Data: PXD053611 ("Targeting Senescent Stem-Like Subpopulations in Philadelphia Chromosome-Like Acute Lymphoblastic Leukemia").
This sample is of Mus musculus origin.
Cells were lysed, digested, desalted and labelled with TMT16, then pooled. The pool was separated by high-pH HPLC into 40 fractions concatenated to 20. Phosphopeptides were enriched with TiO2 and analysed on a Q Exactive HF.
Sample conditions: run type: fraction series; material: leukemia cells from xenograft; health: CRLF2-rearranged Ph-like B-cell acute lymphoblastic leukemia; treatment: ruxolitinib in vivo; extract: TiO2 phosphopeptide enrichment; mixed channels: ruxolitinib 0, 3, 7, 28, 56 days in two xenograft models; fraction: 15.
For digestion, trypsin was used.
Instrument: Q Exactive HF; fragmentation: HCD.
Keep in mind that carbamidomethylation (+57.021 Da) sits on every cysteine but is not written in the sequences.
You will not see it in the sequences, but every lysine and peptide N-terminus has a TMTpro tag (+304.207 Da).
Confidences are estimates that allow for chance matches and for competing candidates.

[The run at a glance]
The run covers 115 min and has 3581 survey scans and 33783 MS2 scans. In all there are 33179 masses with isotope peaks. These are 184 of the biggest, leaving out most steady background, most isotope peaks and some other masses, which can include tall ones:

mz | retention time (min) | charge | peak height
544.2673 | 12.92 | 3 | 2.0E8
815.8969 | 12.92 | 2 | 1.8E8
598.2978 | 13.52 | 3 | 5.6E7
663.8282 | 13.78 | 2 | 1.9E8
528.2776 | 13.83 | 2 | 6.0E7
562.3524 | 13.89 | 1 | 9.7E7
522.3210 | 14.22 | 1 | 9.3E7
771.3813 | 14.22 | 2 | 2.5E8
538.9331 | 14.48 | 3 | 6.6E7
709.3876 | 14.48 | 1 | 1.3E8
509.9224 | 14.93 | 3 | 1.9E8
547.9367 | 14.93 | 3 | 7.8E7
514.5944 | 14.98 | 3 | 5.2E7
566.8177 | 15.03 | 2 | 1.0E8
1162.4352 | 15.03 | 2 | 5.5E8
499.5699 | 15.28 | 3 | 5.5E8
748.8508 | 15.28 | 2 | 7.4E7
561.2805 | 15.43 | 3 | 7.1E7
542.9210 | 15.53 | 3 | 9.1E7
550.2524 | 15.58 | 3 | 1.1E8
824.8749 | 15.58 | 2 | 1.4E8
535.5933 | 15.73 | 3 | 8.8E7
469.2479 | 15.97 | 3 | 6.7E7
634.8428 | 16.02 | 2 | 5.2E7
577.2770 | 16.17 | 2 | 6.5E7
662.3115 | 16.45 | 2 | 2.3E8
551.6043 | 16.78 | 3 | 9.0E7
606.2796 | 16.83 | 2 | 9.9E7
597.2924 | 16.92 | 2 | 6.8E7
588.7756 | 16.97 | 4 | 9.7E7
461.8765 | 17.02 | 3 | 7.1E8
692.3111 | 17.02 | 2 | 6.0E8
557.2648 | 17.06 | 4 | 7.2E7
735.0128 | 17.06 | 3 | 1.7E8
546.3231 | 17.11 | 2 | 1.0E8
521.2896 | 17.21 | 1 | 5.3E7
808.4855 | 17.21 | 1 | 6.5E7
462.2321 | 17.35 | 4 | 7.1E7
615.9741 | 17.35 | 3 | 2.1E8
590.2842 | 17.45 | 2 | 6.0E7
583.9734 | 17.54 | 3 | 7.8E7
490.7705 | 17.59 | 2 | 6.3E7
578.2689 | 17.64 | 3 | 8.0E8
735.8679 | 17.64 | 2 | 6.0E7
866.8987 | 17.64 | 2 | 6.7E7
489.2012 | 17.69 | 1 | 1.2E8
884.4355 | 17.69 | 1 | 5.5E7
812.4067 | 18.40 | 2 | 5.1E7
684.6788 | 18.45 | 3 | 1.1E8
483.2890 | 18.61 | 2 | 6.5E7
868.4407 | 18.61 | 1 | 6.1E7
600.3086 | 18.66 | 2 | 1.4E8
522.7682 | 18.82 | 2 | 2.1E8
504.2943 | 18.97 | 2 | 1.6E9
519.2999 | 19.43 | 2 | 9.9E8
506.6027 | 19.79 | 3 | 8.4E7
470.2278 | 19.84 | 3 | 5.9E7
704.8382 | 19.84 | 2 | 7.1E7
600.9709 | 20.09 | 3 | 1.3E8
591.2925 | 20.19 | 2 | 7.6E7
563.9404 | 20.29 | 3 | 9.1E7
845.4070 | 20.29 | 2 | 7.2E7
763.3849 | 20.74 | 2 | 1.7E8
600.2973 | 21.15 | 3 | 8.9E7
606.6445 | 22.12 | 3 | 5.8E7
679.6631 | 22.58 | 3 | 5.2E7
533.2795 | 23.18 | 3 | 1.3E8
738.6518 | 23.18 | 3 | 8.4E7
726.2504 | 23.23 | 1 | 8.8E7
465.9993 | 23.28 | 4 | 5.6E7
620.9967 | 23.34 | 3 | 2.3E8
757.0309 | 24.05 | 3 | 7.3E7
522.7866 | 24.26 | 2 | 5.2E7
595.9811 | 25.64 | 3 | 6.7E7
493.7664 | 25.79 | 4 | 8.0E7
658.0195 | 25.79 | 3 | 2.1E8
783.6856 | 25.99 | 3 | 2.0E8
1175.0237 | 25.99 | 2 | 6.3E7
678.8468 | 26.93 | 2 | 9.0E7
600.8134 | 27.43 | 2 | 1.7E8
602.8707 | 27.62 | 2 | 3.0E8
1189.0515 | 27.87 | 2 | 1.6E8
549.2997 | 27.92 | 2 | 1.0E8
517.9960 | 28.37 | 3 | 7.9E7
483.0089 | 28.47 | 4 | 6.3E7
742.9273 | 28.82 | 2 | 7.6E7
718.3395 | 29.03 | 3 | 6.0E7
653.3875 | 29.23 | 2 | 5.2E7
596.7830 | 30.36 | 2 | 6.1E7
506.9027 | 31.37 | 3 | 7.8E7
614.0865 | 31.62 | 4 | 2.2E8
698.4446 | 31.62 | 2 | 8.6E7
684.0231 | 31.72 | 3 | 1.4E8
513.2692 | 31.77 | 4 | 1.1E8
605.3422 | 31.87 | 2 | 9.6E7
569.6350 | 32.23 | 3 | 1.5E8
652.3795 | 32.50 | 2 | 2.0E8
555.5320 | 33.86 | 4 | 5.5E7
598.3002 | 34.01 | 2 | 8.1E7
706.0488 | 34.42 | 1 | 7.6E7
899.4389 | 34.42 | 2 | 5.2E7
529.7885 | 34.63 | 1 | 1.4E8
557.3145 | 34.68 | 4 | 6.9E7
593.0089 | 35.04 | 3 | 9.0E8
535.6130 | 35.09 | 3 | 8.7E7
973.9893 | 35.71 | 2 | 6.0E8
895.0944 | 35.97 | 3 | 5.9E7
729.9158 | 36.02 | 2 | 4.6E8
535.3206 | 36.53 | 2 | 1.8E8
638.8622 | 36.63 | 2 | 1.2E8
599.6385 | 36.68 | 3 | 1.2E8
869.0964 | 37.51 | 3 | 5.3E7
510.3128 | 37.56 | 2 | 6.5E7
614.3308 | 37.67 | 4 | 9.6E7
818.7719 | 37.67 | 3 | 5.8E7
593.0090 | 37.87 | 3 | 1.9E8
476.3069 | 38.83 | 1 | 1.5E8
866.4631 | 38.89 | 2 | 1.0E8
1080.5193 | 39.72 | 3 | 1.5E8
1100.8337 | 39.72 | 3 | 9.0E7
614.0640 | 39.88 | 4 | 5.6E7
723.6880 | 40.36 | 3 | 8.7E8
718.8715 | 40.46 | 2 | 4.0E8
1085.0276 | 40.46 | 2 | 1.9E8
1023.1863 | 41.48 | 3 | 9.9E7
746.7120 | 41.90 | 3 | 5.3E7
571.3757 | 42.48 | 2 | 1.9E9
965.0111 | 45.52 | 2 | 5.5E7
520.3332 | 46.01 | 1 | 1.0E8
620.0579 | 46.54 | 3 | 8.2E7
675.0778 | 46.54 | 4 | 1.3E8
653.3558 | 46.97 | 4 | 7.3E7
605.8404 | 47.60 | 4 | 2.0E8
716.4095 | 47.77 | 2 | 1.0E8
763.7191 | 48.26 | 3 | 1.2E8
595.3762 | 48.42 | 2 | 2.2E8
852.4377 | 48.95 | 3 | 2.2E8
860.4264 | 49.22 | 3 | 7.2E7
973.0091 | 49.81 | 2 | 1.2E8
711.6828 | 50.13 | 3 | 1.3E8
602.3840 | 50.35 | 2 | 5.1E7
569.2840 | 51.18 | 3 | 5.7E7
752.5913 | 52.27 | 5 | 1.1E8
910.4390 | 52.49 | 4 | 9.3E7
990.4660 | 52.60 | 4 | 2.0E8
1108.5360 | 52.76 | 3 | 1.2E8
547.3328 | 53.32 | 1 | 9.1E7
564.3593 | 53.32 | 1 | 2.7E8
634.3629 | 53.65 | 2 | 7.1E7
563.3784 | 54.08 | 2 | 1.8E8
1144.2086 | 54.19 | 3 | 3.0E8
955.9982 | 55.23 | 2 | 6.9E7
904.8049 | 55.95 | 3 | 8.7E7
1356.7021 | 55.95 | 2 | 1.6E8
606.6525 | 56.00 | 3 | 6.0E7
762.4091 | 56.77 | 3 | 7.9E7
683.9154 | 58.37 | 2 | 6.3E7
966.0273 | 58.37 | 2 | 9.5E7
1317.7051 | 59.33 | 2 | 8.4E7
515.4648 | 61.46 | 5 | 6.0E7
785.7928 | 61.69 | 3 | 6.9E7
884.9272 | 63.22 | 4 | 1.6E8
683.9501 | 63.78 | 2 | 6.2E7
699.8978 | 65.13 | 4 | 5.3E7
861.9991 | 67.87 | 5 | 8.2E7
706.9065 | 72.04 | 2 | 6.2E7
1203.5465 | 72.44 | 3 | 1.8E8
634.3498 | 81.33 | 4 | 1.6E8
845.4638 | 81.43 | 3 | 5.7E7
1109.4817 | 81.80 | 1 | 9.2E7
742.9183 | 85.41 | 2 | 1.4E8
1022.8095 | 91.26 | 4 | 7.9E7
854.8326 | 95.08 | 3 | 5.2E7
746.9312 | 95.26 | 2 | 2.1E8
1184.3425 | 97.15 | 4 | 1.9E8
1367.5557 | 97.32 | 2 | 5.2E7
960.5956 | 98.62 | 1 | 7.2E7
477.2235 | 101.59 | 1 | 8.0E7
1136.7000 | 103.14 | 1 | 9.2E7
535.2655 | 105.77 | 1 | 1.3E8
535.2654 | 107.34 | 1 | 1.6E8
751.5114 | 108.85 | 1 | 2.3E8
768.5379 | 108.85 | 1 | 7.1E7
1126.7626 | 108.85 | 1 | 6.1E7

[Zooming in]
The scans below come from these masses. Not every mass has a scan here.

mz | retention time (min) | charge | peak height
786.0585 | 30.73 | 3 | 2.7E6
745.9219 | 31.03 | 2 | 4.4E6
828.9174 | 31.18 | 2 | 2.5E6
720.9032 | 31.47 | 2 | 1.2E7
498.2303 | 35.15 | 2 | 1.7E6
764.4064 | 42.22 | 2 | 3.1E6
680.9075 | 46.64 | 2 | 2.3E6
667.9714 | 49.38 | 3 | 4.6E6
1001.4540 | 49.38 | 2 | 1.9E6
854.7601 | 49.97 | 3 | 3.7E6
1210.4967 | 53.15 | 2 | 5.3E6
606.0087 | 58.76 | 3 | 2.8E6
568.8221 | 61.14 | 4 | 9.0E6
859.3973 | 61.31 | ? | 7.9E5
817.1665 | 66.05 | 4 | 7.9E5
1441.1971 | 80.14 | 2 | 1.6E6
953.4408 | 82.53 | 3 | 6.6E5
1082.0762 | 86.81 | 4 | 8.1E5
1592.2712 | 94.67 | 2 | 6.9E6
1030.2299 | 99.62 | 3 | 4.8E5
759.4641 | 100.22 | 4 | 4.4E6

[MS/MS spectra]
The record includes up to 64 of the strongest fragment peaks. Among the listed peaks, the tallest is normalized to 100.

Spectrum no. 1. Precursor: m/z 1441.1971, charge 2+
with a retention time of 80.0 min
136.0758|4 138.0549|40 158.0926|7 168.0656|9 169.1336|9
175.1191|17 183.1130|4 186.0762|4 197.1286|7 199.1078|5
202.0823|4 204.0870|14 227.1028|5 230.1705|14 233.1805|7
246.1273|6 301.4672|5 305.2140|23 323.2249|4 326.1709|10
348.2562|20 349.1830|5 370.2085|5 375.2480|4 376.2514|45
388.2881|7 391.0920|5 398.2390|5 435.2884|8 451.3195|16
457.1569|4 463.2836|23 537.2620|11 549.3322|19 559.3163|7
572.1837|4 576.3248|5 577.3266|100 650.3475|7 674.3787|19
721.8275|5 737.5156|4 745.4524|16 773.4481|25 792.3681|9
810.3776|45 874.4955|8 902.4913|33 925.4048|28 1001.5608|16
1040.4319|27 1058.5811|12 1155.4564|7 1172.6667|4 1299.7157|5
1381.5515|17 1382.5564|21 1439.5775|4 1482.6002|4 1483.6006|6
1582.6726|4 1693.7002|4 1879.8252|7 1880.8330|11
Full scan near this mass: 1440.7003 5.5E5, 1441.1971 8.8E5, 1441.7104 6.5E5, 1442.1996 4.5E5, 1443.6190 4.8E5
Matched peaks:
158.0926 → y1-NH3
169.1336 → int PV-CO
175.1191 → y1
197.1286 → int PV
199.1078 → int TP
202.0823 → int SN
227.1028 → int PE
305.2140 → tag ion
326.1709 → int PVE
348.2562 → a1
349.1830 → y3
376.2514 → b1
391.0920 → int DDC
398.2390 → int VGIQ
435.2884 → a2
457.1569 → int PEDD
463.2836 → b2
537.2620 → y5
549.3322 → a3
559.3163 → b3-H2O
572.1837 → int PEDDD
577.3266 → b3
650.3475 → y6
674.3787 → b4
745.4524 → a5
773.4481 → b5
792.3681 → y7-H2O
810.3776 → y7
874.4955 → a6
902.4913 → b6
925.4048 → y8
1001.5608 → b7
1040.4319 → y9
1058.5811 → b8
1155.4564 → y10
1299.7157 → b10
1381.5515 → y12
1382.5564 → y12 13C
1482.6002 → y13
1483.6006 → y13 13C
1879.8252 → y17
1880.8330 → y17 13C
Peptide call: ASNPVEVGIQVTPEDDDCLSTSSR isolated at M+1
Estimated probability: 0.99

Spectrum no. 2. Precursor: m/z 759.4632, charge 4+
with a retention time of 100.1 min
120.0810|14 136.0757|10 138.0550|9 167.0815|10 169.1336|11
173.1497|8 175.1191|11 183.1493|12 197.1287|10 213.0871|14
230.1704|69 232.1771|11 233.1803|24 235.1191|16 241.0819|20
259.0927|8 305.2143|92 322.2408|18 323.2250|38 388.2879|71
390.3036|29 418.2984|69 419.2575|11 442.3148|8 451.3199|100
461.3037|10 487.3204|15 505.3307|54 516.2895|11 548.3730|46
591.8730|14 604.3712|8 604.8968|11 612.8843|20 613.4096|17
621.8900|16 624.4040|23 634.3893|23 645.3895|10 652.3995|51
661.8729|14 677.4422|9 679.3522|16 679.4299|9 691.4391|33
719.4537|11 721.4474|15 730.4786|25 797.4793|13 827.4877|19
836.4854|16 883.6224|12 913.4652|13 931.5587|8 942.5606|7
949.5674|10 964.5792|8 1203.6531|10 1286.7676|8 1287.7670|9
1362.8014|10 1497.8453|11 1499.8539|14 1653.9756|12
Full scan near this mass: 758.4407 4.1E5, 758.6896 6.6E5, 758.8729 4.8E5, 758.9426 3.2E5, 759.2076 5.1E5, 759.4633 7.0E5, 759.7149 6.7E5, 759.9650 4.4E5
Matched peaks:
120.0810 → imm F
213.0871 → int PD
305.2143 → tag ion
390.3036 → a1
418.2984 → b1
442.3148 → y2²⁺
451.3199 → y1
487.3204 → b2-H2O
505.3307 → b2
604.8968 → y5-NH3²⁺
613.4096 → y5²⁺
624.4040 → a3
634.3893 → b3-H2O
645.3895 → int KPD
652.3995 → b3
691.4391 → b7²⁺
721.4474 → y7²⁺
730.4786 → int PSIK
797.4793 → b9²⁺
827.4877 → y9²⁺
836.4854 → b5
883.6224 → y2
931.5587 → b6-H2O
942.5606 → int PSIKPD
949.5674 → b6
1653.9756 → y9
Peptide call: LSFPSIKPDTDQTLKK
Estimated probability: 0.99

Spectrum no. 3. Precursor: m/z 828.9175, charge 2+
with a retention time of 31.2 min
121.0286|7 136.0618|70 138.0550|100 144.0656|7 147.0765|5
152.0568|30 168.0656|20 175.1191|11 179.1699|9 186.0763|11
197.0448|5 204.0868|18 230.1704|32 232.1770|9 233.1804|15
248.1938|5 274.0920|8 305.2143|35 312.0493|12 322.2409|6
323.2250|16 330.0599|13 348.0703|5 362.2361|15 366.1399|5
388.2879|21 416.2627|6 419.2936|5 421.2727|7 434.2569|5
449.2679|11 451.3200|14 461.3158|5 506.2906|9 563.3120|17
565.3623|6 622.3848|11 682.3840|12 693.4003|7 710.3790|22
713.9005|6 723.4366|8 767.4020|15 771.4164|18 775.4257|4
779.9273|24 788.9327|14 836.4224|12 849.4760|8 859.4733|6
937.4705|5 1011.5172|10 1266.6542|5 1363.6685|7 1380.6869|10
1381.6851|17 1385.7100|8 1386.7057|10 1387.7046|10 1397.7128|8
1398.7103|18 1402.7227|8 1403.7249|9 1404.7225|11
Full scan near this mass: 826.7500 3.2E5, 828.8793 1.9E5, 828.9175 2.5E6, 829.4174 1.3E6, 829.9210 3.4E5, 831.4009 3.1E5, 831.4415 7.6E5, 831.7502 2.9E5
Matched peaks:
305.2143 → tag ion
362.2361 → b1
421.2727 → a2
449.2679 → b2
506.2906 → b3
563.3120 → b4
565.3623 → y2
622.3848 → y3
682.3840 → a5
710.3790 → b5
713.9005 → b10-H3PO4²⁺
723.4366 → y4
767.4020 → b6
779.9273 → prec-H3PO4²⁺
836.4224 → b7-H3PO4
849.4760 → y6-H3PO4
937.4705 → b8-H3PO4
Peptide call: GSGGFGS(+79.97)TGKN
Estimated probability: 0.90
Alternative assignments: GSGGFGST(+79.97)GKN, probability 0.05
Too few site-determining ions to place the modification firmly.

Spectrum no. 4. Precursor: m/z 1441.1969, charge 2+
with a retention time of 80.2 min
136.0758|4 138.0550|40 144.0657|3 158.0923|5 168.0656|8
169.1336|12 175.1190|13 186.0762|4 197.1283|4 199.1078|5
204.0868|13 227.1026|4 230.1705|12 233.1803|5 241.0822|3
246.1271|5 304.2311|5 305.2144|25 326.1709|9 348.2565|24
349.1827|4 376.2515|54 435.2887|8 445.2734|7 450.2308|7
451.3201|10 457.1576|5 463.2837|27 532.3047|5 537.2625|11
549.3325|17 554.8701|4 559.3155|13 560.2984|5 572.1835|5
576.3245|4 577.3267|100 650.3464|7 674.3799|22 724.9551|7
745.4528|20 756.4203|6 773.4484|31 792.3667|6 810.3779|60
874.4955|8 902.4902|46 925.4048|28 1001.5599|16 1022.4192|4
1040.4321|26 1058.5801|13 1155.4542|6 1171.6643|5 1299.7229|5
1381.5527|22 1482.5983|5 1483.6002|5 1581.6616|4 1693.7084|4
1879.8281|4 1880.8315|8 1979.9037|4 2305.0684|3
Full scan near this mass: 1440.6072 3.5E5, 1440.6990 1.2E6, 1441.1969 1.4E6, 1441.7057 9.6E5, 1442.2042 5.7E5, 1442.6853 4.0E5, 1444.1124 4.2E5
Matched peaks:
158.0923 → y1-NH3
169.1336 → int PV-CO
175.1190 → y1
197.1283 → int PV
199.1078 → int TP
227.1026 → int PE
305.2144 → tag ion
326.1709 → int PVE
348.2565 → a1
349.1827 → y3
376.2515 → b1
435.2887 → a2
445.2734 → b2-H2O
450.2308 → y4
457.1576 → int PEDD
463.2837 → b2
537.2625 → y5
549.3325 → a3
559.3155 → b3-H2O
560.2984 → b3-NH3
572.1835 → int PEDDD
577.3267 → b3
650.3464 → y6
674.3799 → b4
745.4528 → a5
756.4203 → b5-NH3
773.4484 → b5
792.3667 → y7-H2O
810.3779 → y7
874.4955 → a6
902.4902 → b6
925.4048 → y8
1001.5599 → b7
1022.4192 → y9-H2O
1040.4321 → y9
1058.5801 → b8
1155.4542 → y10
1171.6643 → b9
1299.7229 → b10
1381.5527 → y12
1482.5983 → y13
1483.6002 → y13 13C
1581.6616 → y14
1879.8281 → y17
1880.8315 → y17 13C
Peptide call: ASNPVEVGIQVTPEDDDCLSTSSR isolated at M+1
Estimated probability: 0.99

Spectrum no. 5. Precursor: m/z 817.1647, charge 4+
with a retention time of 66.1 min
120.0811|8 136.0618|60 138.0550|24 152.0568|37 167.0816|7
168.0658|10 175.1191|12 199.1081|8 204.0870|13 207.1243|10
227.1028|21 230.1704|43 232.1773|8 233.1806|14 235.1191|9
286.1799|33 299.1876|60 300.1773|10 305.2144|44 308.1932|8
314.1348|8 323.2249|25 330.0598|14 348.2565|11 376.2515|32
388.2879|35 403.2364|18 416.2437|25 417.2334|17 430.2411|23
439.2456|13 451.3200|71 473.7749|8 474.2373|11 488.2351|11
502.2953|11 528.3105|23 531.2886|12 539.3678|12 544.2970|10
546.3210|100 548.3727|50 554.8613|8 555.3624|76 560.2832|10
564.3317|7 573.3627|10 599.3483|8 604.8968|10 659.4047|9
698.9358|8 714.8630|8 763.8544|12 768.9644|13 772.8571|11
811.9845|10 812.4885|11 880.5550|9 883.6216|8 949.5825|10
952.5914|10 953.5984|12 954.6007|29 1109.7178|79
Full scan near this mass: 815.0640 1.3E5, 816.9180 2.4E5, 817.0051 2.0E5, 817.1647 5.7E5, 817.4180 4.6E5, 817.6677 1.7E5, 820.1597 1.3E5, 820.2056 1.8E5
Matched peaks:
305.2144 → tag ion
314.1348 → int PES
348.2565 → a1
376.2515 → b1
439.2456 → b6-H3PO4²⁺
451.3200 → y1
488.2351 → b6²⁺
546.3210 → b3-H3PO4
555.3624 → y4²⁺
560.2832 → int PPHLD
604.8968 → y5²⁺
659.4047 → int PEK
698.9358 → y7²⁺
772.8571 → b12-H3PO4²⁺
811.9845 → y9²⁺
812.4885 → y9²⁺ 13C
883.6216 → y2
1109.7178 → y4
Peptide call: ATS(+79.97)PPHLDGTS(+79.97)NPESTVPEKK isolated at M+1
Estimated probability: 0.50
Alternative assignments: ATS(+79.97)PPHLDGT(+79.97)SNPESTVPEKK isolated at M+1, probability 0.35; another sequence or form, probability 0.15
Too few site-determining ions to place the modification firmly.

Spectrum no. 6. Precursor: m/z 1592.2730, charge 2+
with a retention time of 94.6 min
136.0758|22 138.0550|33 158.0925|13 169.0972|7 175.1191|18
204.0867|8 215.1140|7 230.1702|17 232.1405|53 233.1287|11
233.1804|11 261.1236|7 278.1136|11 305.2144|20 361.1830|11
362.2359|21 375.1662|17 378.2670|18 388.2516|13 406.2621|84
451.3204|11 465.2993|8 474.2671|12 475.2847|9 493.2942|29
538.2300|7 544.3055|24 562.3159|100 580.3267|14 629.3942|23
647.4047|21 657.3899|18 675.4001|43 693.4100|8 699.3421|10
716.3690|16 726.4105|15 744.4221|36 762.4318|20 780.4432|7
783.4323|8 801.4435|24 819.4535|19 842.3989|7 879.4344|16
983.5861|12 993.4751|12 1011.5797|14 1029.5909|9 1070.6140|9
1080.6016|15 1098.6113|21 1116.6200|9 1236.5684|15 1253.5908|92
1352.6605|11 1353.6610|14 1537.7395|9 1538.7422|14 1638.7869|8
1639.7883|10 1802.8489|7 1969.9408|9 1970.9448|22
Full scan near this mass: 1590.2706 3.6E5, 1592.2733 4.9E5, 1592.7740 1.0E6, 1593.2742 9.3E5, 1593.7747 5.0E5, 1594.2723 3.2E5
Matched peaks:
136.0758 → imm Y
158.0925 → y1-NH3
169.0972 → int PA
175.1191 → y1
215.1140 → y2-NH3
232.1405 → y2
233.1287 → int PY-CO
261.1236 → int PY
278.1136 → int YN
305.2144 → tag ion
361.1830 → y3
375.1662 → int PYN
378.2670 → a1
406.2621 → b1
465.2993 → a2
474.2671 → y4
475.2847 → b2-H2O
493.2942 → b2
538.2300 → int PYNY
562.3159 → b3-H2O
580.3267 → b3
675.4001 → b4-H2O
693.4100 → b4
699.3421 → y6-NH3
716.3690 → y6
762.4318 → b5-H2O
780.4432 → b5
819.4535 → b6-H2O
879.4344 → y7
993.4751 → y8
1029.5909 → b8-H2O
1116.6200 → b9-H3PO4
1236.5684 → y10-NH3
1253.5908 → y10
1352.6605 → y11
1353.6610 → y11 13C
1537.7395 → y13
1538.7422 → y13 13C
1638.7869 → y14
1639.7883 → y14 13C
1969.9408 → y17
Peptide call: TSSISGPLS(+79.97)PAYTGQVPYNYNQLEGR
Estimated probability: 0.75
Alternative assignments: TSSIS(+79.97)GPLSPAYTGQVPYNYNQLEGR, probability 0.25
Too few site-determining ions to place the modification firmly.

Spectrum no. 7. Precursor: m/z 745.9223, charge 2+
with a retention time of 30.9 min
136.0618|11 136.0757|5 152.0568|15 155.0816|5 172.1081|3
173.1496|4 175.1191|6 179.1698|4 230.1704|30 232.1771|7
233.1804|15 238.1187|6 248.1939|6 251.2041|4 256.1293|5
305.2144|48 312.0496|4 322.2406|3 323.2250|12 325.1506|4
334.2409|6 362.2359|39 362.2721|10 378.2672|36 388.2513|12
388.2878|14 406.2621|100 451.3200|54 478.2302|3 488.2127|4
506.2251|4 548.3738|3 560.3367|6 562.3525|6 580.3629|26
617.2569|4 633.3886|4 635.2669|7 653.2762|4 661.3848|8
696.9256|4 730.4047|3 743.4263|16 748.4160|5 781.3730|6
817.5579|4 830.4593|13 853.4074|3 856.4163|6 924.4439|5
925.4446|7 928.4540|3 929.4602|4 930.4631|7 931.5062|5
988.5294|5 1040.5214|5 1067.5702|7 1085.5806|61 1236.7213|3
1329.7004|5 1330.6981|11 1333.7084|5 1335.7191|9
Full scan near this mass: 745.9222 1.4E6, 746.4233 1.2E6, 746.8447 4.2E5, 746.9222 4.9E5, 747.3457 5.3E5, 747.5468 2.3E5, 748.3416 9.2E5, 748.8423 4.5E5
Matched peaks:
136.0757 → imm Y
155.0816 → int PG
238.1187 → int PGT-H2O
256.1293 → int PGT
305.2144 → tag ion
378.2672 → a1
406.2621 → b1
451.3200 → y1
506.2251 → int PGTSY
560.3367 → b3
562.3525 → y2-H2O
580.3629 → y2
633.3886 → a4
635.2669 → int PGTSYE
661.3848 → b4
730.4047 → b5-H2O
743.4263 → y3
748.4160 → b5
830.4593 → y4
931.5062 → y5
988.5294 → y6
1040.5214 → b7
1067.5702 → y7-H2O
1085.5806 → y7
Peptide call: TPGTSYEK
Estimated probability: 0.99

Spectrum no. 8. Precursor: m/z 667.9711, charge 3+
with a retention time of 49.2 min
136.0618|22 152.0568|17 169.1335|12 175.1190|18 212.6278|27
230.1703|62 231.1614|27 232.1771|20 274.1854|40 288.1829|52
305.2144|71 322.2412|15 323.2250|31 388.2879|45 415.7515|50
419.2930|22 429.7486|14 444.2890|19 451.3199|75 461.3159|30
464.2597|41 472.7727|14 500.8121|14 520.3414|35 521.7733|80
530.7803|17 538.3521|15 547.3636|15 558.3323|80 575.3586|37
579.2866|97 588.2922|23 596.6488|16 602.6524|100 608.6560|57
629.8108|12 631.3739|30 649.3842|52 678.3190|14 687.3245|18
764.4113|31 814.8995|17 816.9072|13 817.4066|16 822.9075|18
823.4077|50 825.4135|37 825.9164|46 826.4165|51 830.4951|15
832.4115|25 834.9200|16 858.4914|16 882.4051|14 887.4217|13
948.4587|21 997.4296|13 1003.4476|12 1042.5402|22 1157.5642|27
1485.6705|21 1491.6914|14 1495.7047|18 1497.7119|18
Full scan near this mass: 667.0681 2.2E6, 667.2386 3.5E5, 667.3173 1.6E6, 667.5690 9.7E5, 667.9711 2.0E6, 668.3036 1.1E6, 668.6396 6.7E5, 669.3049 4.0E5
Matched peaks:
231.1614 → b1²⁺
288.1829 → b2²⁺
305.2144 → tag ion
429.7486 → b4²⁺
451.3199 → y1
461.3159 → b1
464.2597 → b5-H3PO4²⁺
520.3414 → y2-H3PO4
521.7733 → b6-H3PO4²⁺
547.3636 → a2
558.3323 → b2-NH3
575.3586 → b2
579.2866 → b7-H3PO4²⁺
649.3842 → y3-H3PO4
764.4113 → y4-H3PO4
830.4951 → a4
858.4914 → b4
1042.5402 → b6-H3PO4
1157.5642 → b7-H3PO4
Peptide call: RNPWS(+79.97)DDES(+79.97)K
Estimated probability: 0.99

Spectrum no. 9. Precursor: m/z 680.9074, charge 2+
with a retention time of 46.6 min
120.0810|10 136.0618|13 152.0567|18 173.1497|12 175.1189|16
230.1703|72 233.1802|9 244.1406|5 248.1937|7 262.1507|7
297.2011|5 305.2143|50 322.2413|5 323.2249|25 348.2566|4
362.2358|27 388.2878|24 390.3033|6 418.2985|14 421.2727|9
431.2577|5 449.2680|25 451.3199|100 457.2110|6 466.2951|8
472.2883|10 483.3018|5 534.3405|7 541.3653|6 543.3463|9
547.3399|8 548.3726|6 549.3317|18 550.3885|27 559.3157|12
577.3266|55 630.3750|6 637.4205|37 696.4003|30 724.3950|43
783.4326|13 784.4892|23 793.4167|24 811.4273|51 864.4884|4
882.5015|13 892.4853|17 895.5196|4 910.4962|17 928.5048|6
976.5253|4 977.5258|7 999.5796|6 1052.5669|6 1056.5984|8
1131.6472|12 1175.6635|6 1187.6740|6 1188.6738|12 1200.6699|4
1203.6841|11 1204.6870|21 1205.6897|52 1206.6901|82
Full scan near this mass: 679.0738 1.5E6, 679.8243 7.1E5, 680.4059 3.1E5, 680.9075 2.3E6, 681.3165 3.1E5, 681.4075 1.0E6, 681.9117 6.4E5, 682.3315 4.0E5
Matched peaks:
120.0810 → imm F
305.2143 → tag ion
362.2358 → b1
421.2727 → a2
431.2577 → b2-H2O
449.2680 → b2
451.3199 → y1
549.3317 → a3
550.3885 → y2
559.3157 → b3-H2O
577.3266 → b3
637.4205 → y3
696.4003 → a4
724.3950 → b4
783.4326 → a5
784.4892 → y4
793.4167 → b5-H2O
811.4273 → b5
882.5015 → a6
892.4853 → b6-H2O
895.5196 → y5-NH3
910.4962 → b6
999.5796 → y6
Peptide call: GSQFSVK
Estimated probability: 0.99

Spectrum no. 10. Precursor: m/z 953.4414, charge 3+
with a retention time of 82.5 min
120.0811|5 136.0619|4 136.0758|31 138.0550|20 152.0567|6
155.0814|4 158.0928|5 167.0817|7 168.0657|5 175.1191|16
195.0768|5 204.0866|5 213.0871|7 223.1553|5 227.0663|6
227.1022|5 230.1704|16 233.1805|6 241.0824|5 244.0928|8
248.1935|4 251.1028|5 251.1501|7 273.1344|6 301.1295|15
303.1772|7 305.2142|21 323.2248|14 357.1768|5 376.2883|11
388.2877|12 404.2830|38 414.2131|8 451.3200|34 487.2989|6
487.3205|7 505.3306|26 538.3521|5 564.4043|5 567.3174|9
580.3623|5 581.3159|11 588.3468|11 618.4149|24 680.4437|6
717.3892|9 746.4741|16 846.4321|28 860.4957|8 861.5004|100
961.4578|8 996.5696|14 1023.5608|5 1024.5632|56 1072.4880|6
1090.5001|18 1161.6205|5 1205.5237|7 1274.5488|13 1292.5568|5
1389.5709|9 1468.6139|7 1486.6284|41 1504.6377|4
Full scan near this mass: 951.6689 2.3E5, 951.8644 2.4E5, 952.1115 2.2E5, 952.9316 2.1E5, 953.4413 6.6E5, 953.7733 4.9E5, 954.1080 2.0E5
Matched peaks:
136.0758 → imm Y
158.0928 → y1-NH3
175.1191 → y1
213.0871 → int PD
223.1553 → int HL-CO
244.0928 → int QD
251.1501 → int HL
273.1344 → int YH-CO
301.1295 → int YH
303.1772 → y2
305.2142 → tag ion
357.1768 → int LQD
376.2883 → a1
404.2830 → b1
414.2131 → int YHL
487.2989 → y4
487.3205 → b2-H2O
505.3306 → b2
581.3159 → b7²⁺
588.3468 → y5
618.4149 → b3
717.3892 → y6
746.4741 → b4
846.4321 → y7
861.5004 → b5
961.4578 → y8
996.5696 → a6
1024.5632 → b6
1072.4880 → y9-H2O
1090.5001 → y9
1161.6205 → b7
1205.5237 → y10
1274.5488 → y11-H3PO4
1389.5709 → y12-H3PO4
1486.6284 → y13-H3PO4
Peptide call: VTLQDYHLPDS(+79.97)DEDEETAIQR
Estimated probability: 0.99

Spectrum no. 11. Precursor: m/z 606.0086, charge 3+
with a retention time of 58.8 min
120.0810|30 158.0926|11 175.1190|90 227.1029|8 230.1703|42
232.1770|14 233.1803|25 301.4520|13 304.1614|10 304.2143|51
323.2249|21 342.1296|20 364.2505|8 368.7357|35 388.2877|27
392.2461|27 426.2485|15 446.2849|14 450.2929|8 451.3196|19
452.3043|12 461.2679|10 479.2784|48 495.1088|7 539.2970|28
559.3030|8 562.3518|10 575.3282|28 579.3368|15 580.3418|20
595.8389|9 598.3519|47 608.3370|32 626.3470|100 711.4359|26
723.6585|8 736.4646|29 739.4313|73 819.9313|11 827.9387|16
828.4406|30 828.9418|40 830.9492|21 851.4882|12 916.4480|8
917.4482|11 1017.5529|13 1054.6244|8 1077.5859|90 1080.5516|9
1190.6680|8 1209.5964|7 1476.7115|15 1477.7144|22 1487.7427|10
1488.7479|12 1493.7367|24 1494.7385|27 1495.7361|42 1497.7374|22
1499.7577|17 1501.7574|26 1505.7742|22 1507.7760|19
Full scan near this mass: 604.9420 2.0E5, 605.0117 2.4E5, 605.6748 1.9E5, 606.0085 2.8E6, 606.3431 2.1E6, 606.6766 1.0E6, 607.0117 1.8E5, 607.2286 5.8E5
Matched peaks:
120.0810 → imm F
304.2143 → y2²⁺
364.2505 → a1
392.2461 → b1
451.3196 → y1
461.2679 → b2-H2O
479.2784 → b2
595.8389 → y6²⁺
598.3519 → a3
608.3370 → b3-H2O
626.3470 → b3
1190.6680 → y6
1209.5964 → b7
Peptide call: SSFFS(+79.97)LRRK
Estimated probability: 0.40
Alternative assignments: another sequence or form, probability 0.60

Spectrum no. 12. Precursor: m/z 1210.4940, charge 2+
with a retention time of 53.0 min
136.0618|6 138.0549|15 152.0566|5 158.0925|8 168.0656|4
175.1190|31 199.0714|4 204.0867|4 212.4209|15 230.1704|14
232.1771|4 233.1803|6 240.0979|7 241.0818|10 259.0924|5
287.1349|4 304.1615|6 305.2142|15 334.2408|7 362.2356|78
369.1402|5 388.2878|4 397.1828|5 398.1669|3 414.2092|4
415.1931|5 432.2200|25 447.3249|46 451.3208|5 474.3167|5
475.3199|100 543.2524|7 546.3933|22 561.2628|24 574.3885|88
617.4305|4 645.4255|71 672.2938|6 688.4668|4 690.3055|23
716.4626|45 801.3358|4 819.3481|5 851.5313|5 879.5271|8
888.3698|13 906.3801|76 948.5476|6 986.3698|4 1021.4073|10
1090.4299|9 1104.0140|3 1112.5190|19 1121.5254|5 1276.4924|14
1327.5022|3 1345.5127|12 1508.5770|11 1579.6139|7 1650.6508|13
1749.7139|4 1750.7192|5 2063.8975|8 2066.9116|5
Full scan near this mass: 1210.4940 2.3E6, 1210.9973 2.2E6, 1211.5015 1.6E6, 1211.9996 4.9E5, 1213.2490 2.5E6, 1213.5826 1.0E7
Matched peaks:
158.0925 → y1-NH3
175.1190 → y1
241.0818 → int EE-H2O
259.0924 → int EE
287.1349 → y2-NH3
304.1615 → y2
305.2142 → tag ion
334.2408 → a1
362.2356 → b1
414.2092 → y3-H2O
415.1931 → y3-NH3
432.2200 → y3
447.3249 → a2
475.3199 → b2
543.2524 → y4-H2O
546.3933 → a3
561.2628 → y4
574.3885 → b3
617.4305 → a4
645.4255 → b4
672.2938 → y5-H2O
688.4668 → a5
690.3055 → y5
716.4626 → b5
801.3358 → y6-H2O
819.3481 → y6
851.5313 → a6
879.5271 → b6
888.3698 → y7-H2O
906.3801 → y7
948.5476 → b7-H3PO4
1021.4073 → y8
1090.4299 → y9-H3PO4
1276.4924 → y11-H3PO4
Peptide call: GLVAAYS(+79.97)GES(+79.97)DSEEEQER
Estimated probability: 0.98

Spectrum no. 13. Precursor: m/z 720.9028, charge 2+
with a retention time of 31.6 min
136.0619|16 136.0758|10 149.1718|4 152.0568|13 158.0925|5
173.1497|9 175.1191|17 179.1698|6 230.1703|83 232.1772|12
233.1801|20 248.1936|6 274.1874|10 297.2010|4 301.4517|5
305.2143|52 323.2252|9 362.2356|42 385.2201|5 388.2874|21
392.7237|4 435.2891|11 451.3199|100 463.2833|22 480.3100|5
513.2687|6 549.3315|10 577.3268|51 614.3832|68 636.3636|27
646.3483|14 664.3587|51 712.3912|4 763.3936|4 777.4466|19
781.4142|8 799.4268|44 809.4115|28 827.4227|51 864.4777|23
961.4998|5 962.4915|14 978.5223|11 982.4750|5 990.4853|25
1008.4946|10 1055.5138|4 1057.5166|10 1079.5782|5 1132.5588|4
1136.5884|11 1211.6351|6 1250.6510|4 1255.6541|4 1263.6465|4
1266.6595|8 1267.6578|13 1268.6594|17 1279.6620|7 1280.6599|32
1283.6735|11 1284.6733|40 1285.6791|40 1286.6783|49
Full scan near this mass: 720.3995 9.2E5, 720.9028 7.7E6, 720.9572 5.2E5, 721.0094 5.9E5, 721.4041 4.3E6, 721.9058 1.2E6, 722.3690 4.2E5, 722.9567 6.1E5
Matched peaks:
136.0758 → imm Y
305.2143 → tag ion
362.2356 → b1
435.2891 → a2
451.3199 → y1
463.2833 → b2
549.3315 → a3
577.3268 → b3
614.3832 → y2
636.3636 → a4
646.3483 → b4-H2O
664.3587 → b4
712.3912 → prec-NH3²⁺
777.4466 → y3
799.4268 → a5
809.4115 → b5-H2O
827.4227 → b5
864.4777 → y4
961.4998 → y5-NH3
962.4915 → a6
978.5223 → y5
990.4853 → b6
1079.5782 → y6
Peptide call: GTNSYYK
Estimated probability: 0.99

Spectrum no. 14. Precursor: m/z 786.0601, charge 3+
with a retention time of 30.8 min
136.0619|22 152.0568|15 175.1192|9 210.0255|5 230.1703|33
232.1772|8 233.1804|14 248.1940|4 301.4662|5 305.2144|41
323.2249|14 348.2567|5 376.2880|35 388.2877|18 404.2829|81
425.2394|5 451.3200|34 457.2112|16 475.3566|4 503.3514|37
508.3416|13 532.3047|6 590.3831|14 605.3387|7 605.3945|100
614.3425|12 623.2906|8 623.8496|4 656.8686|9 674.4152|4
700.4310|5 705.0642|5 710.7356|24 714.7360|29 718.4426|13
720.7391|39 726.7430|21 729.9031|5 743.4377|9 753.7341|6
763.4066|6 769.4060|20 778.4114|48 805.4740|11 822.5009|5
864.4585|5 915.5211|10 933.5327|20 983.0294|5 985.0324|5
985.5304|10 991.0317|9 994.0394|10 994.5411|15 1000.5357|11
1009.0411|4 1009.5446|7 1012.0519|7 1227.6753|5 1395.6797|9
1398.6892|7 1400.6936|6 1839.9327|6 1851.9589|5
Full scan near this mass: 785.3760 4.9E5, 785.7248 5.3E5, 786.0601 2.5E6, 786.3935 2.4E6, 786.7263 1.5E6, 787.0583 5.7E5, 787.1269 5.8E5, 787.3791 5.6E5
Matched peaks:
305.2144 → tag ion
376.2880 → a1
404.2829 → b1
451.3200 → y1
475.3566 → a2
503.3514 → b2
508.3416 → y2
590.3831 → b3
605.3945 → y3
656.8686 → b10-H3PO4²⁺
674.4152 → y4-H3PO4
700.4310 → b4-H2O
718.4426 → b4
805.4740 → b5
915.5211 → b6-H2O
933.5327 → b6
Peptide call: VVSQSQPGS(+79.97)RSSS(+79.97)PGK
Estimated probability: 0.65
Alternative assignments: VVSQSQPGSRSS(+79.97)S(+79.97)PGK, probability 0.10; VVSQSQPGSRS(+79.97)SS(+79.97)PGK, probability 0.10; VVSQSQPGS(+79.97)RSS(+79.97)SPGK, probability 0.05
Too few site-determining ions to place the modification firmly.

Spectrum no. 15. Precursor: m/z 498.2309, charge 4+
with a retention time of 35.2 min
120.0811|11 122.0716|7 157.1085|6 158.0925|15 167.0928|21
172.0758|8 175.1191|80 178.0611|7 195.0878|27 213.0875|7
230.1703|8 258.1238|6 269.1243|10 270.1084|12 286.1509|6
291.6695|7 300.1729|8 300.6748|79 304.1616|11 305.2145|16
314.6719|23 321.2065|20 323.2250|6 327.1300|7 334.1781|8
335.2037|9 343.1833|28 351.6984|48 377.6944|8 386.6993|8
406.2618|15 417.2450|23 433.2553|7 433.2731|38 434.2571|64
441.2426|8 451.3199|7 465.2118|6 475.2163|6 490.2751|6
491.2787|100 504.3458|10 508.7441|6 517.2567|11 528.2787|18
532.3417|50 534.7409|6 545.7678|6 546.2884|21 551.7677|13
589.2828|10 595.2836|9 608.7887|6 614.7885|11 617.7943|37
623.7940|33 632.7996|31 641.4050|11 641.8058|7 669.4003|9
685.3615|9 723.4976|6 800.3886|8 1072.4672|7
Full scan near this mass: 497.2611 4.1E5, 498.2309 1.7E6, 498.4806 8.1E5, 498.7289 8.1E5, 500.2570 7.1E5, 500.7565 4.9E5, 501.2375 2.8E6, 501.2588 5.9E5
Matched peaks:
120.0811 → imm F
157.1085 → y1-H2O
158.0925 → y1-NH3
167.0928 → int GH-CO
175.1191 → y1
195.0878 → int GH
286.1509 → y2-H2O
304.1616 → y2
305.2145 → tag ion
314.6719 → b3²⁺
334.1781 → b4-H2O²⁺
343.1833 → b4²⁺
351.6984 → y5²⁺
377.6944 → b5-H2O²⁺
386.6993 → b5²⁺
406.2618 → a1
417.2450 → y3
434.2571 → b1
491.2787 → b2
517.2567 → y8-H3PO4²⁺
528.2787 → y4-H2O
546.2884 → y4
632.7996 → y11-H3PO4²⁺
685.3615 → b4
800.3886 → y6-NH3
Peptide call: EGHGSSS(+79.97)FDRELER
Estimated probability: 0.60
Alternative assignments: EGHGS(+79.97)SSFDRELER, probability 0.20; EGHGSS(+79.97)SFDRELER, probability 0.15
Too few site-determining ions to place the modification firmly.

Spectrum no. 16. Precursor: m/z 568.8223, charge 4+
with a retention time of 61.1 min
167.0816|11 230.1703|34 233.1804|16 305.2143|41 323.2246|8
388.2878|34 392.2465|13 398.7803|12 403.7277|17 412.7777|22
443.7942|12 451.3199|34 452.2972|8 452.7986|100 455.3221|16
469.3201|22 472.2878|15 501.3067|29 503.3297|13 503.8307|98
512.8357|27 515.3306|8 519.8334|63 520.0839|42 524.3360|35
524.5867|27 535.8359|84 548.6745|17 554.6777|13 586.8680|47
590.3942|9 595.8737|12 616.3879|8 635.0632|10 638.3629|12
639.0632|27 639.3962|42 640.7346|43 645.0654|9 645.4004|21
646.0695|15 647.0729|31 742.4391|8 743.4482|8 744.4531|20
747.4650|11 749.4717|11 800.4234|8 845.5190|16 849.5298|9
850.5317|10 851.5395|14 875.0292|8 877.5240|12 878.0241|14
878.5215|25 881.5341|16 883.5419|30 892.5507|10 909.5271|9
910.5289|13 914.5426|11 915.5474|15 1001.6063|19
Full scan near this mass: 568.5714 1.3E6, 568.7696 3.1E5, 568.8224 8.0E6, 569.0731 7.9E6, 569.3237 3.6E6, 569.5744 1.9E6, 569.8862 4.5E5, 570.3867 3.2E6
Matched peaks:
305.2143 → tag ion
392.2465 → b1
412.7777 → b2²⁺
443.7942 → y5-H2O²⁺
451.3199 → y1
452.7986 → y5²⁺
469.3201 → b3²⁺
503.8307 → b4-H3PO4²⁺
535.8359 → y7-H3PO4²⁺
590.3942 → y2-NH3
Peptide call: SKLS(+79.97)PS(+79.97)PSLRK
Estimated probability: 0.75
Alternative assignments: SKLS(+79.97)PSPS(+79.97)LRK, probability 0.25
Too few site-determining ions to place the modification firmly.

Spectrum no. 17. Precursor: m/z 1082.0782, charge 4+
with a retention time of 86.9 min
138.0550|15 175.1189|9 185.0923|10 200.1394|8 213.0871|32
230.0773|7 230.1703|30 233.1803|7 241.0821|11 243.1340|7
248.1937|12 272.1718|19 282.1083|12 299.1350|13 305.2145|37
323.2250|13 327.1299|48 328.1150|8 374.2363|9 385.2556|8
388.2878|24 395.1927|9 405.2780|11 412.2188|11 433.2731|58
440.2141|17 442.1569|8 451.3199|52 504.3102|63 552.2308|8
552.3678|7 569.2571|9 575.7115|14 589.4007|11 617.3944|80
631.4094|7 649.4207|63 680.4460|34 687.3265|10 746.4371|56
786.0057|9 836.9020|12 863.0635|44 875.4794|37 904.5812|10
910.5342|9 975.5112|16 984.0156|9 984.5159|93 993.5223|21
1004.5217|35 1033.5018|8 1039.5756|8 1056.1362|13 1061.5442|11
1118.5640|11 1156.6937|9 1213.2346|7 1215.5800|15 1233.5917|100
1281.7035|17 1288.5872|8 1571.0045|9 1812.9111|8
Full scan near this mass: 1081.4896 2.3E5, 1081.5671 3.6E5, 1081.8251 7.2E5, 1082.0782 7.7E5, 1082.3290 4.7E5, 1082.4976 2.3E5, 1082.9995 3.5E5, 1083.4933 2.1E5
Matched peaks:
185.0923 → int DP-CO
213.0871 → int DP
230.0773 → int DN
243.1340 → int IE
305.2145 → tag ion
327.1299 → int PDN
328.1150 → int DPD
405.2780 → a1
433.2731 → b1
440.2141 → int PDNI
442.1569 → int DPDN
451.3199 → y1
504.3102 → b2
552.3678 → y2
569.2571 → int PDNIE
575.7115 → y7³⁺
589.4007 → a3
617.3944 → b3
631.4094 → y3-H2O
649.4207 → y3
746.4371 → b4
863.0635 → y7²⁺
875.4794 → b5
904.5812 → y8-H3PO4²⁺
1004.5217 → b6
1056.1362 → y11-H3PO4²⁺
1061.5442 → b7
1118.5640 → b8
1215.5800 → b9-H2O
1233.5917 → b9
Peptide call: QAIEEEGGDPDNIELTVSTDT(+79.97)PNKKPTK isolated at M+2
Estimated probability: 0.85
Alternative assignments: QAIEEEGGDPDNIELTVS(+79.97)TDTPNKKPTK isolated at M+2, probability 0.10; QAIEEEGGDPDNIELTVST(+79.97)DTPNKKPTK isolated at M+2, probability 0.05
Too few site-determining ions to place the modification firmly.

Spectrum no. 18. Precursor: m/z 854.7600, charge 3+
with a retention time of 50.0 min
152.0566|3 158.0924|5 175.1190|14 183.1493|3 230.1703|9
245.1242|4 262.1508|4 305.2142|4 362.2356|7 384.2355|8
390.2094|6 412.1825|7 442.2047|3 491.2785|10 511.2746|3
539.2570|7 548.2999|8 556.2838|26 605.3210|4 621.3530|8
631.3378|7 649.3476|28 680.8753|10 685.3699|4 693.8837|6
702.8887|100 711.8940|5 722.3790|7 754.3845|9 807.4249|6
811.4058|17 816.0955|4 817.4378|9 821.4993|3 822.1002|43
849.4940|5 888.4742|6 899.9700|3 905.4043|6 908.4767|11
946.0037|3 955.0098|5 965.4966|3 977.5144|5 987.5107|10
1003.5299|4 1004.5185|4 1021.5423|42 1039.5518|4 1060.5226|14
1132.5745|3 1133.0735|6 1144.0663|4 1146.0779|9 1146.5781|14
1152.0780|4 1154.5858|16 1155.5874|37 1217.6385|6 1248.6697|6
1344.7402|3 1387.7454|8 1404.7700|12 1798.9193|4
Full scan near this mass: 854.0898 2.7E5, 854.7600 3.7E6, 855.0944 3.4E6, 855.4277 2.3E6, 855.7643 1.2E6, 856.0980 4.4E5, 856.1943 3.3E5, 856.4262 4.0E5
Matched peaks:
158.0924 → y1-NH3
175.1190 → y1
245.1242 → y2-NH3
262.1508 → y2
305.2142 → tag ion
362.2356 → b1
384.2355 → int GLGR
390.2094 → y3
412.1825 → int PAAGD
491.2785 → b2
511.2746 → y10-H3PO4²⁺
548.2999 → b3
556.2838 → y5-H3PO4
621.3530 → a4
631.3378 → b4-H2O
649.3476 → b4
702.8887 → y14-H3PO4²⁺
722.3790 → b13²⁺
754.3845 → y7-H3PO4
811.4058 → y8-H3PO4
817.4378 → b6
822.1002 → prec-H3PO4³⁺
888.4742 → b7
908.4767 → y19-H3PO4²⁺
946.0037 → b18-H2O²⁺
955.0098 → b18²⁺
987.5107 → y21-H3PO4²⁺
1003.5299 → b19²⁺
1021.5423 → y10-H3PO4
1060.5226 → b9
1404.7700 → y14-H3PO4
Peptide call: GEGTPAAGDGLGRPLGPTPS(+79.97)QSR
Estimated probability: 0.90
Alternative assignments: GEGTPAAGDGLGRPLGPT(+79.97)PSQSR, probability 0.10
Too few site-determining ions to place the modification firmly.

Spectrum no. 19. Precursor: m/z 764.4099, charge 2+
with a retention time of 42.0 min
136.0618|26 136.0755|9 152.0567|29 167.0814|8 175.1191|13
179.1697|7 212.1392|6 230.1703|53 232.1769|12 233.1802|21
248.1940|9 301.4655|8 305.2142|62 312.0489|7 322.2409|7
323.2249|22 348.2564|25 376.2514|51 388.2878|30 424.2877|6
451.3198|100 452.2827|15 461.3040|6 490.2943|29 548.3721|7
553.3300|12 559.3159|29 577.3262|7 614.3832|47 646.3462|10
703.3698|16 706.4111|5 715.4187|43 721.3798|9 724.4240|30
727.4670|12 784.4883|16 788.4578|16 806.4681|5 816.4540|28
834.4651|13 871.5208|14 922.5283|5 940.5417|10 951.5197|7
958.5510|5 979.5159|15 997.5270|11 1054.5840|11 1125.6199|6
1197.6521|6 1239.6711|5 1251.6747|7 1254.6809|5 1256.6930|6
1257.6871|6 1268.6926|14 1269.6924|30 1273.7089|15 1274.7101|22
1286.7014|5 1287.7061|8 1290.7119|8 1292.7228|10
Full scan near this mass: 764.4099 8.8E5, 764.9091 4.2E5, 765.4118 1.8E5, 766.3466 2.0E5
Matched peaks:
136.0755 → imm Y
305.2142 → tag ion
348.2564 → a1
376.2514 → b1
451.3198 → y1
490.2943 → b2
559.3159 → b3-H3PO4
614.3832 → y2
646.3462 → b4-H3PO4
703.3698 → b5-H3PO4
715.4187 → prec-H3PO4²⁺
727.4670 → y3
784.4883 → y4
816.4540 → b6-H3PO4
871.5208 → y5
940.5417 → y6-H3PO4
979.5159 → b7-H3PO4
1054.5840 → y7-H3PO4
Peptide call: ANS(+79.97)SGLYK
Estimated probability: 0.70
Alternative assignments: ANSS(+79.97)GLYK, probability 0.30
Too few site-determining ions to place the modification firmly.

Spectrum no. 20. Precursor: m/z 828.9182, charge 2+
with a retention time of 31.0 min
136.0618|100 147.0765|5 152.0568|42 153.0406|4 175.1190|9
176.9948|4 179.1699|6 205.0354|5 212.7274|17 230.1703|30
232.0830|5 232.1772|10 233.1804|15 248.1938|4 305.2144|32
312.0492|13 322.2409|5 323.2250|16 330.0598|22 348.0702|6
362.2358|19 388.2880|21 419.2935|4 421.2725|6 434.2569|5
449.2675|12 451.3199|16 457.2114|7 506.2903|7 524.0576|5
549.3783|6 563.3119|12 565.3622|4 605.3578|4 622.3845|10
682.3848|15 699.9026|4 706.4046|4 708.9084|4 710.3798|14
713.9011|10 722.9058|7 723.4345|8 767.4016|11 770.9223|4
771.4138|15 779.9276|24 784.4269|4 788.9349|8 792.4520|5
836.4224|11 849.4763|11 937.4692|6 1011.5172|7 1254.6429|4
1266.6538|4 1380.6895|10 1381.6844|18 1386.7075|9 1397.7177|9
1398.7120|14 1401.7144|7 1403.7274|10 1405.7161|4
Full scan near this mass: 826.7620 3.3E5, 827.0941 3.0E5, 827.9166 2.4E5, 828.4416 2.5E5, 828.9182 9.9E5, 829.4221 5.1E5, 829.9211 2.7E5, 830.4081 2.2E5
Same precursor as scan 3 and at about the same time. Shared peaks include that scan's b2, b3, b4, b5, b6, y2, y3 and y4.
Matched peaks:
305.2144 → tag ion
362.2358 → b1
421.2725 → a2
449.2675 → b2
506.2903 → b3
563.3119 → b4
565.3622 → y2
605.3578 → y3-NH3
622.3845 → y3
682.3848 → a5
706.4046 → y4-NH3
710.3798 → b5
713.9011 → b10-H3PO4²⁺
723.4345 → y4
767.4016 → b6
779.9276 → prec-H3PO4²⁺
792.4520 → y5-H3PO4
836.4224 → b7-H3PO4
849.4763 → y6-H3PO4
937.4692 → b8-H3PO4
Peptide call: GSGGFGS(+79.97)TGKN
Estimated probability: 0.99

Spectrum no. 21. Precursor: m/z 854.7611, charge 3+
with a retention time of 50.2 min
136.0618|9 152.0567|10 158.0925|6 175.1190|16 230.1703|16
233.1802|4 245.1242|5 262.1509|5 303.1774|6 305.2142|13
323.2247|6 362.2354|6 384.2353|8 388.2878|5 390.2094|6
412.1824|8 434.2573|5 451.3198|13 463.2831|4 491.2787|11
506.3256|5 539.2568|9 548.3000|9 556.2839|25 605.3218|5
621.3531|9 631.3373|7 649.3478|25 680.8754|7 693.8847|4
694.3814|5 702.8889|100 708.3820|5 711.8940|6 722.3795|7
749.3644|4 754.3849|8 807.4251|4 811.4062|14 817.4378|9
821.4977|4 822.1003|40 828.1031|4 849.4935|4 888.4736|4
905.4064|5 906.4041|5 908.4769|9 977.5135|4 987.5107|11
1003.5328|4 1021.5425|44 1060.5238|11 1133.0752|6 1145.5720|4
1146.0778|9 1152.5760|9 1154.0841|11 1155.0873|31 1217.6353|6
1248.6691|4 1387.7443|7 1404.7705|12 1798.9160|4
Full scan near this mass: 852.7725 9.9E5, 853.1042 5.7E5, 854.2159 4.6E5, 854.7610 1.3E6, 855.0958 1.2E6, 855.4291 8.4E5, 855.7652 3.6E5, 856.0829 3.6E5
Same precursor as scan 18 and at about the same time. Shared peaks include that scan's b6, b7, b9, b13²⁺, b19²⁺, y1, y2 and y3.
Matched peaks:
158.0925 → y1-NH3
175.1190 → y1
245.1242 → y2-NH3
262.1509 → y2
305.2142 → tag ion
362.2354 → b1
384.2353 → int GLGR
390.2094 → y3
412.1824 → int PAAGD
463.2831 → a2
491.2787 → b2
548.3000 → b3
556.2839 → y5-H3PO4
621.3531 → a4
631.3373 → b4-H2O
649.3478 → b4
702.8889 → y14-H3PO4²⁺
722.3795 → b13²⁺
754.3849 → y7-H3PO4
811.4062 → y8-H3PO4
817.4378 → b6
822.1003 → prec-H3PO4³⁺
888.4736 → b7
908.4769 → y19-H3PO4²⁺
987.5107 → y21-H3PO4²⁺
1003.5328 → b19²⁺
1021.5425 → y10-H3PO4
1060.5238 → b9
1404.7705 → y14-H3PO4
Peptide call: GEGTPAAGDGLGRPLGPTPS(+79.97)QSR
Estimated probability: 0.85
Alternative assignments: GEGTPAAGDGLGRPLGPT(+79.97)PSQSR, probability 0.10
Too few site-determining ions to place the modification firmly.

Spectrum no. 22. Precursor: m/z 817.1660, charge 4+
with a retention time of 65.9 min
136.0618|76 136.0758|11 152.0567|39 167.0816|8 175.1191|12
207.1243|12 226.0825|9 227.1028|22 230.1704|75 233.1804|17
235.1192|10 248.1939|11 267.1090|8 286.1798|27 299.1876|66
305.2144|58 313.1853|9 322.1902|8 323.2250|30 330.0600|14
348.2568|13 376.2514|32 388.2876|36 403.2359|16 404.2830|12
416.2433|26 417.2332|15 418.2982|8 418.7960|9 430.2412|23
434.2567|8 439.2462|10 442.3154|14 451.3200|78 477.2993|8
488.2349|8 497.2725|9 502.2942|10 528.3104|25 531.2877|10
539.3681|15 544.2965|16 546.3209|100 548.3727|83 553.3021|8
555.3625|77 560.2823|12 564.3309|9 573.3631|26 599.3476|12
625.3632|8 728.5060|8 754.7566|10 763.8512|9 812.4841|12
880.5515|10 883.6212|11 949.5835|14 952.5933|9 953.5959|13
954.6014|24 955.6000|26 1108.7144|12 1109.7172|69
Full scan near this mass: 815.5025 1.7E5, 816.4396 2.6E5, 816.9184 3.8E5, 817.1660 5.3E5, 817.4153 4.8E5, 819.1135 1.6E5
Matched peaks:
305.2144 → tag ion
348.2568 → a1
376.2514 → b1
439.2462 → b6-H3PO4²⁺
442.3154 → y2²⁺
451.3200 → y1
477.2993 → b2
488.2349 → b6²⁺
546.3209 → b3-H3PO4
553.3021 → b8-H3PO4²⁺
555.3625 → y4²⁺
560.2823 → int PPHLD
883.6212 → y2
1109.7172 → y4
Peptide call: ATS(+79.97)PPHLDGTSNPES(+79.97)TVPEKK isolated at M+1
Estimated probability: 0.25
Alternative assignments: ATS(+79.97)PPHLDGTS(+79.97)NPESTVPEKK isolated at M+1, probability 0.25; ATS(+79.97)PPHLDGT(+79.97)SNPESTVPEKK isolated at M+1, probability 0.15; ATS(+79.97)PPHLDGTSNPEST(+79.97)VPEKK isolated at M+1, probability 0.10; another sequence or form, probability 0.25
Too few site-determining ions to place the modification firmly.

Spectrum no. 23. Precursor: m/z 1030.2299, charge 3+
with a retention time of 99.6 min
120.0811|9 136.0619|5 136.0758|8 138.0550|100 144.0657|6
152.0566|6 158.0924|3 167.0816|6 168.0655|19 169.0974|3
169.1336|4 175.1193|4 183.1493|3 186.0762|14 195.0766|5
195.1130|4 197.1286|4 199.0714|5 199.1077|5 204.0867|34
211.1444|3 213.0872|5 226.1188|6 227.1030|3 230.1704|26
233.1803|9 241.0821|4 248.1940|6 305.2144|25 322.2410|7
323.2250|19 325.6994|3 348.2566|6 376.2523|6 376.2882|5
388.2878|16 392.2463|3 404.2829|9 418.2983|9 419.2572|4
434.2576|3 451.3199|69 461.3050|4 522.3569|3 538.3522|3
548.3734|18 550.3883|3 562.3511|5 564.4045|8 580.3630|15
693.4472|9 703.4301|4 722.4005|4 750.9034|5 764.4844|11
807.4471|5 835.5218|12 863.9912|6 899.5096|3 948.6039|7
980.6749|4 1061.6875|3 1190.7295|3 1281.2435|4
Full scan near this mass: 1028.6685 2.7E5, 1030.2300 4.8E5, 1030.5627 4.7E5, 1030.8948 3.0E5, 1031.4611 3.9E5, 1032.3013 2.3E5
Matched peaks: none made
Peptide call: no reliable match

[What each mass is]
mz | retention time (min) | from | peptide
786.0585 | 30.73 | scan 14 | VVSQSQPGS(+79.97)RSSS(+79.97)PGK (site uncertain)
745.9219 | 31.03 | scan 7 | TPGTSYEK
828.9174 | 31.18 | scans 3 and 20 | GSGGFGS(+79.97)TGKN
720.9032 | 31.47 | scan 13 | GTNSYYK
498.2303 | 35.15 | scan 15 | EGHGSSS(+79.97)FDRELER (site uncertain)
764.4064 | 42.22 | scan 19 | ANS(+79.97)SGLYK (site uncertain)
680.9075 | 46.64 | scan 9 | GSQFSVK
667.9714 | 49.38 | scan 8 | RNPWS(+79.97)DDES(+79.97)K
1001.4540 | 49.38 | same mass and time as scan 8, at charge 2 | RNPWS(+79.97)DDES(+79.97)K
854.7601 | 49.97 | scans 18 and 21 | GEGTPAAGDGLGRPLGPTPS(+79.97)QSR (site uncertain)
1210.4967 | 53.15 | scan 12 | GLVAAYS(+79.97)GES(+79.97)DSEEEQER
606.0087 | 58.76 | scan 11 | SSFFS(+79.97)LRRK (only a guess)
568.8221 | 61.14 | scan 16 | SKLS(+79.97)PS(+79.97)PSLRK (site uncertain)
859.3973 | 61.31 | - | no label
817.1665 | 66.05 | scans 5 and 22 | ATS(+79.97)PPHLDGTS(+79.97)NPESTVPEKK isolated at M+1 (only a guess)
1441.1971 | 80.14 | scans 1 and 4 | ASNPVEVGIQVTPEDDDCLSTSSR isolated at M+1
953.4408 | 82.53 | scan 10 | VTLQDYHLPDS(+79.97)DEDEETAIQR
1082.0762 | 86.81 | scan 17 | QAIEEEGGDPDNIELTVSTDT(+79.97)PNKKPTK isolated at M+2 (site uncertain)
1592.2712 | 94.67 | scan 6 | TSSISGPLS(+79.97)PAYTGQVPYNYNQLEGR (site uncertain)
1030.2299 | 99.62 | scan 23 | no label
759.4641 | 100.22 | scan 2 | LSFPSIKPDTDQTLKK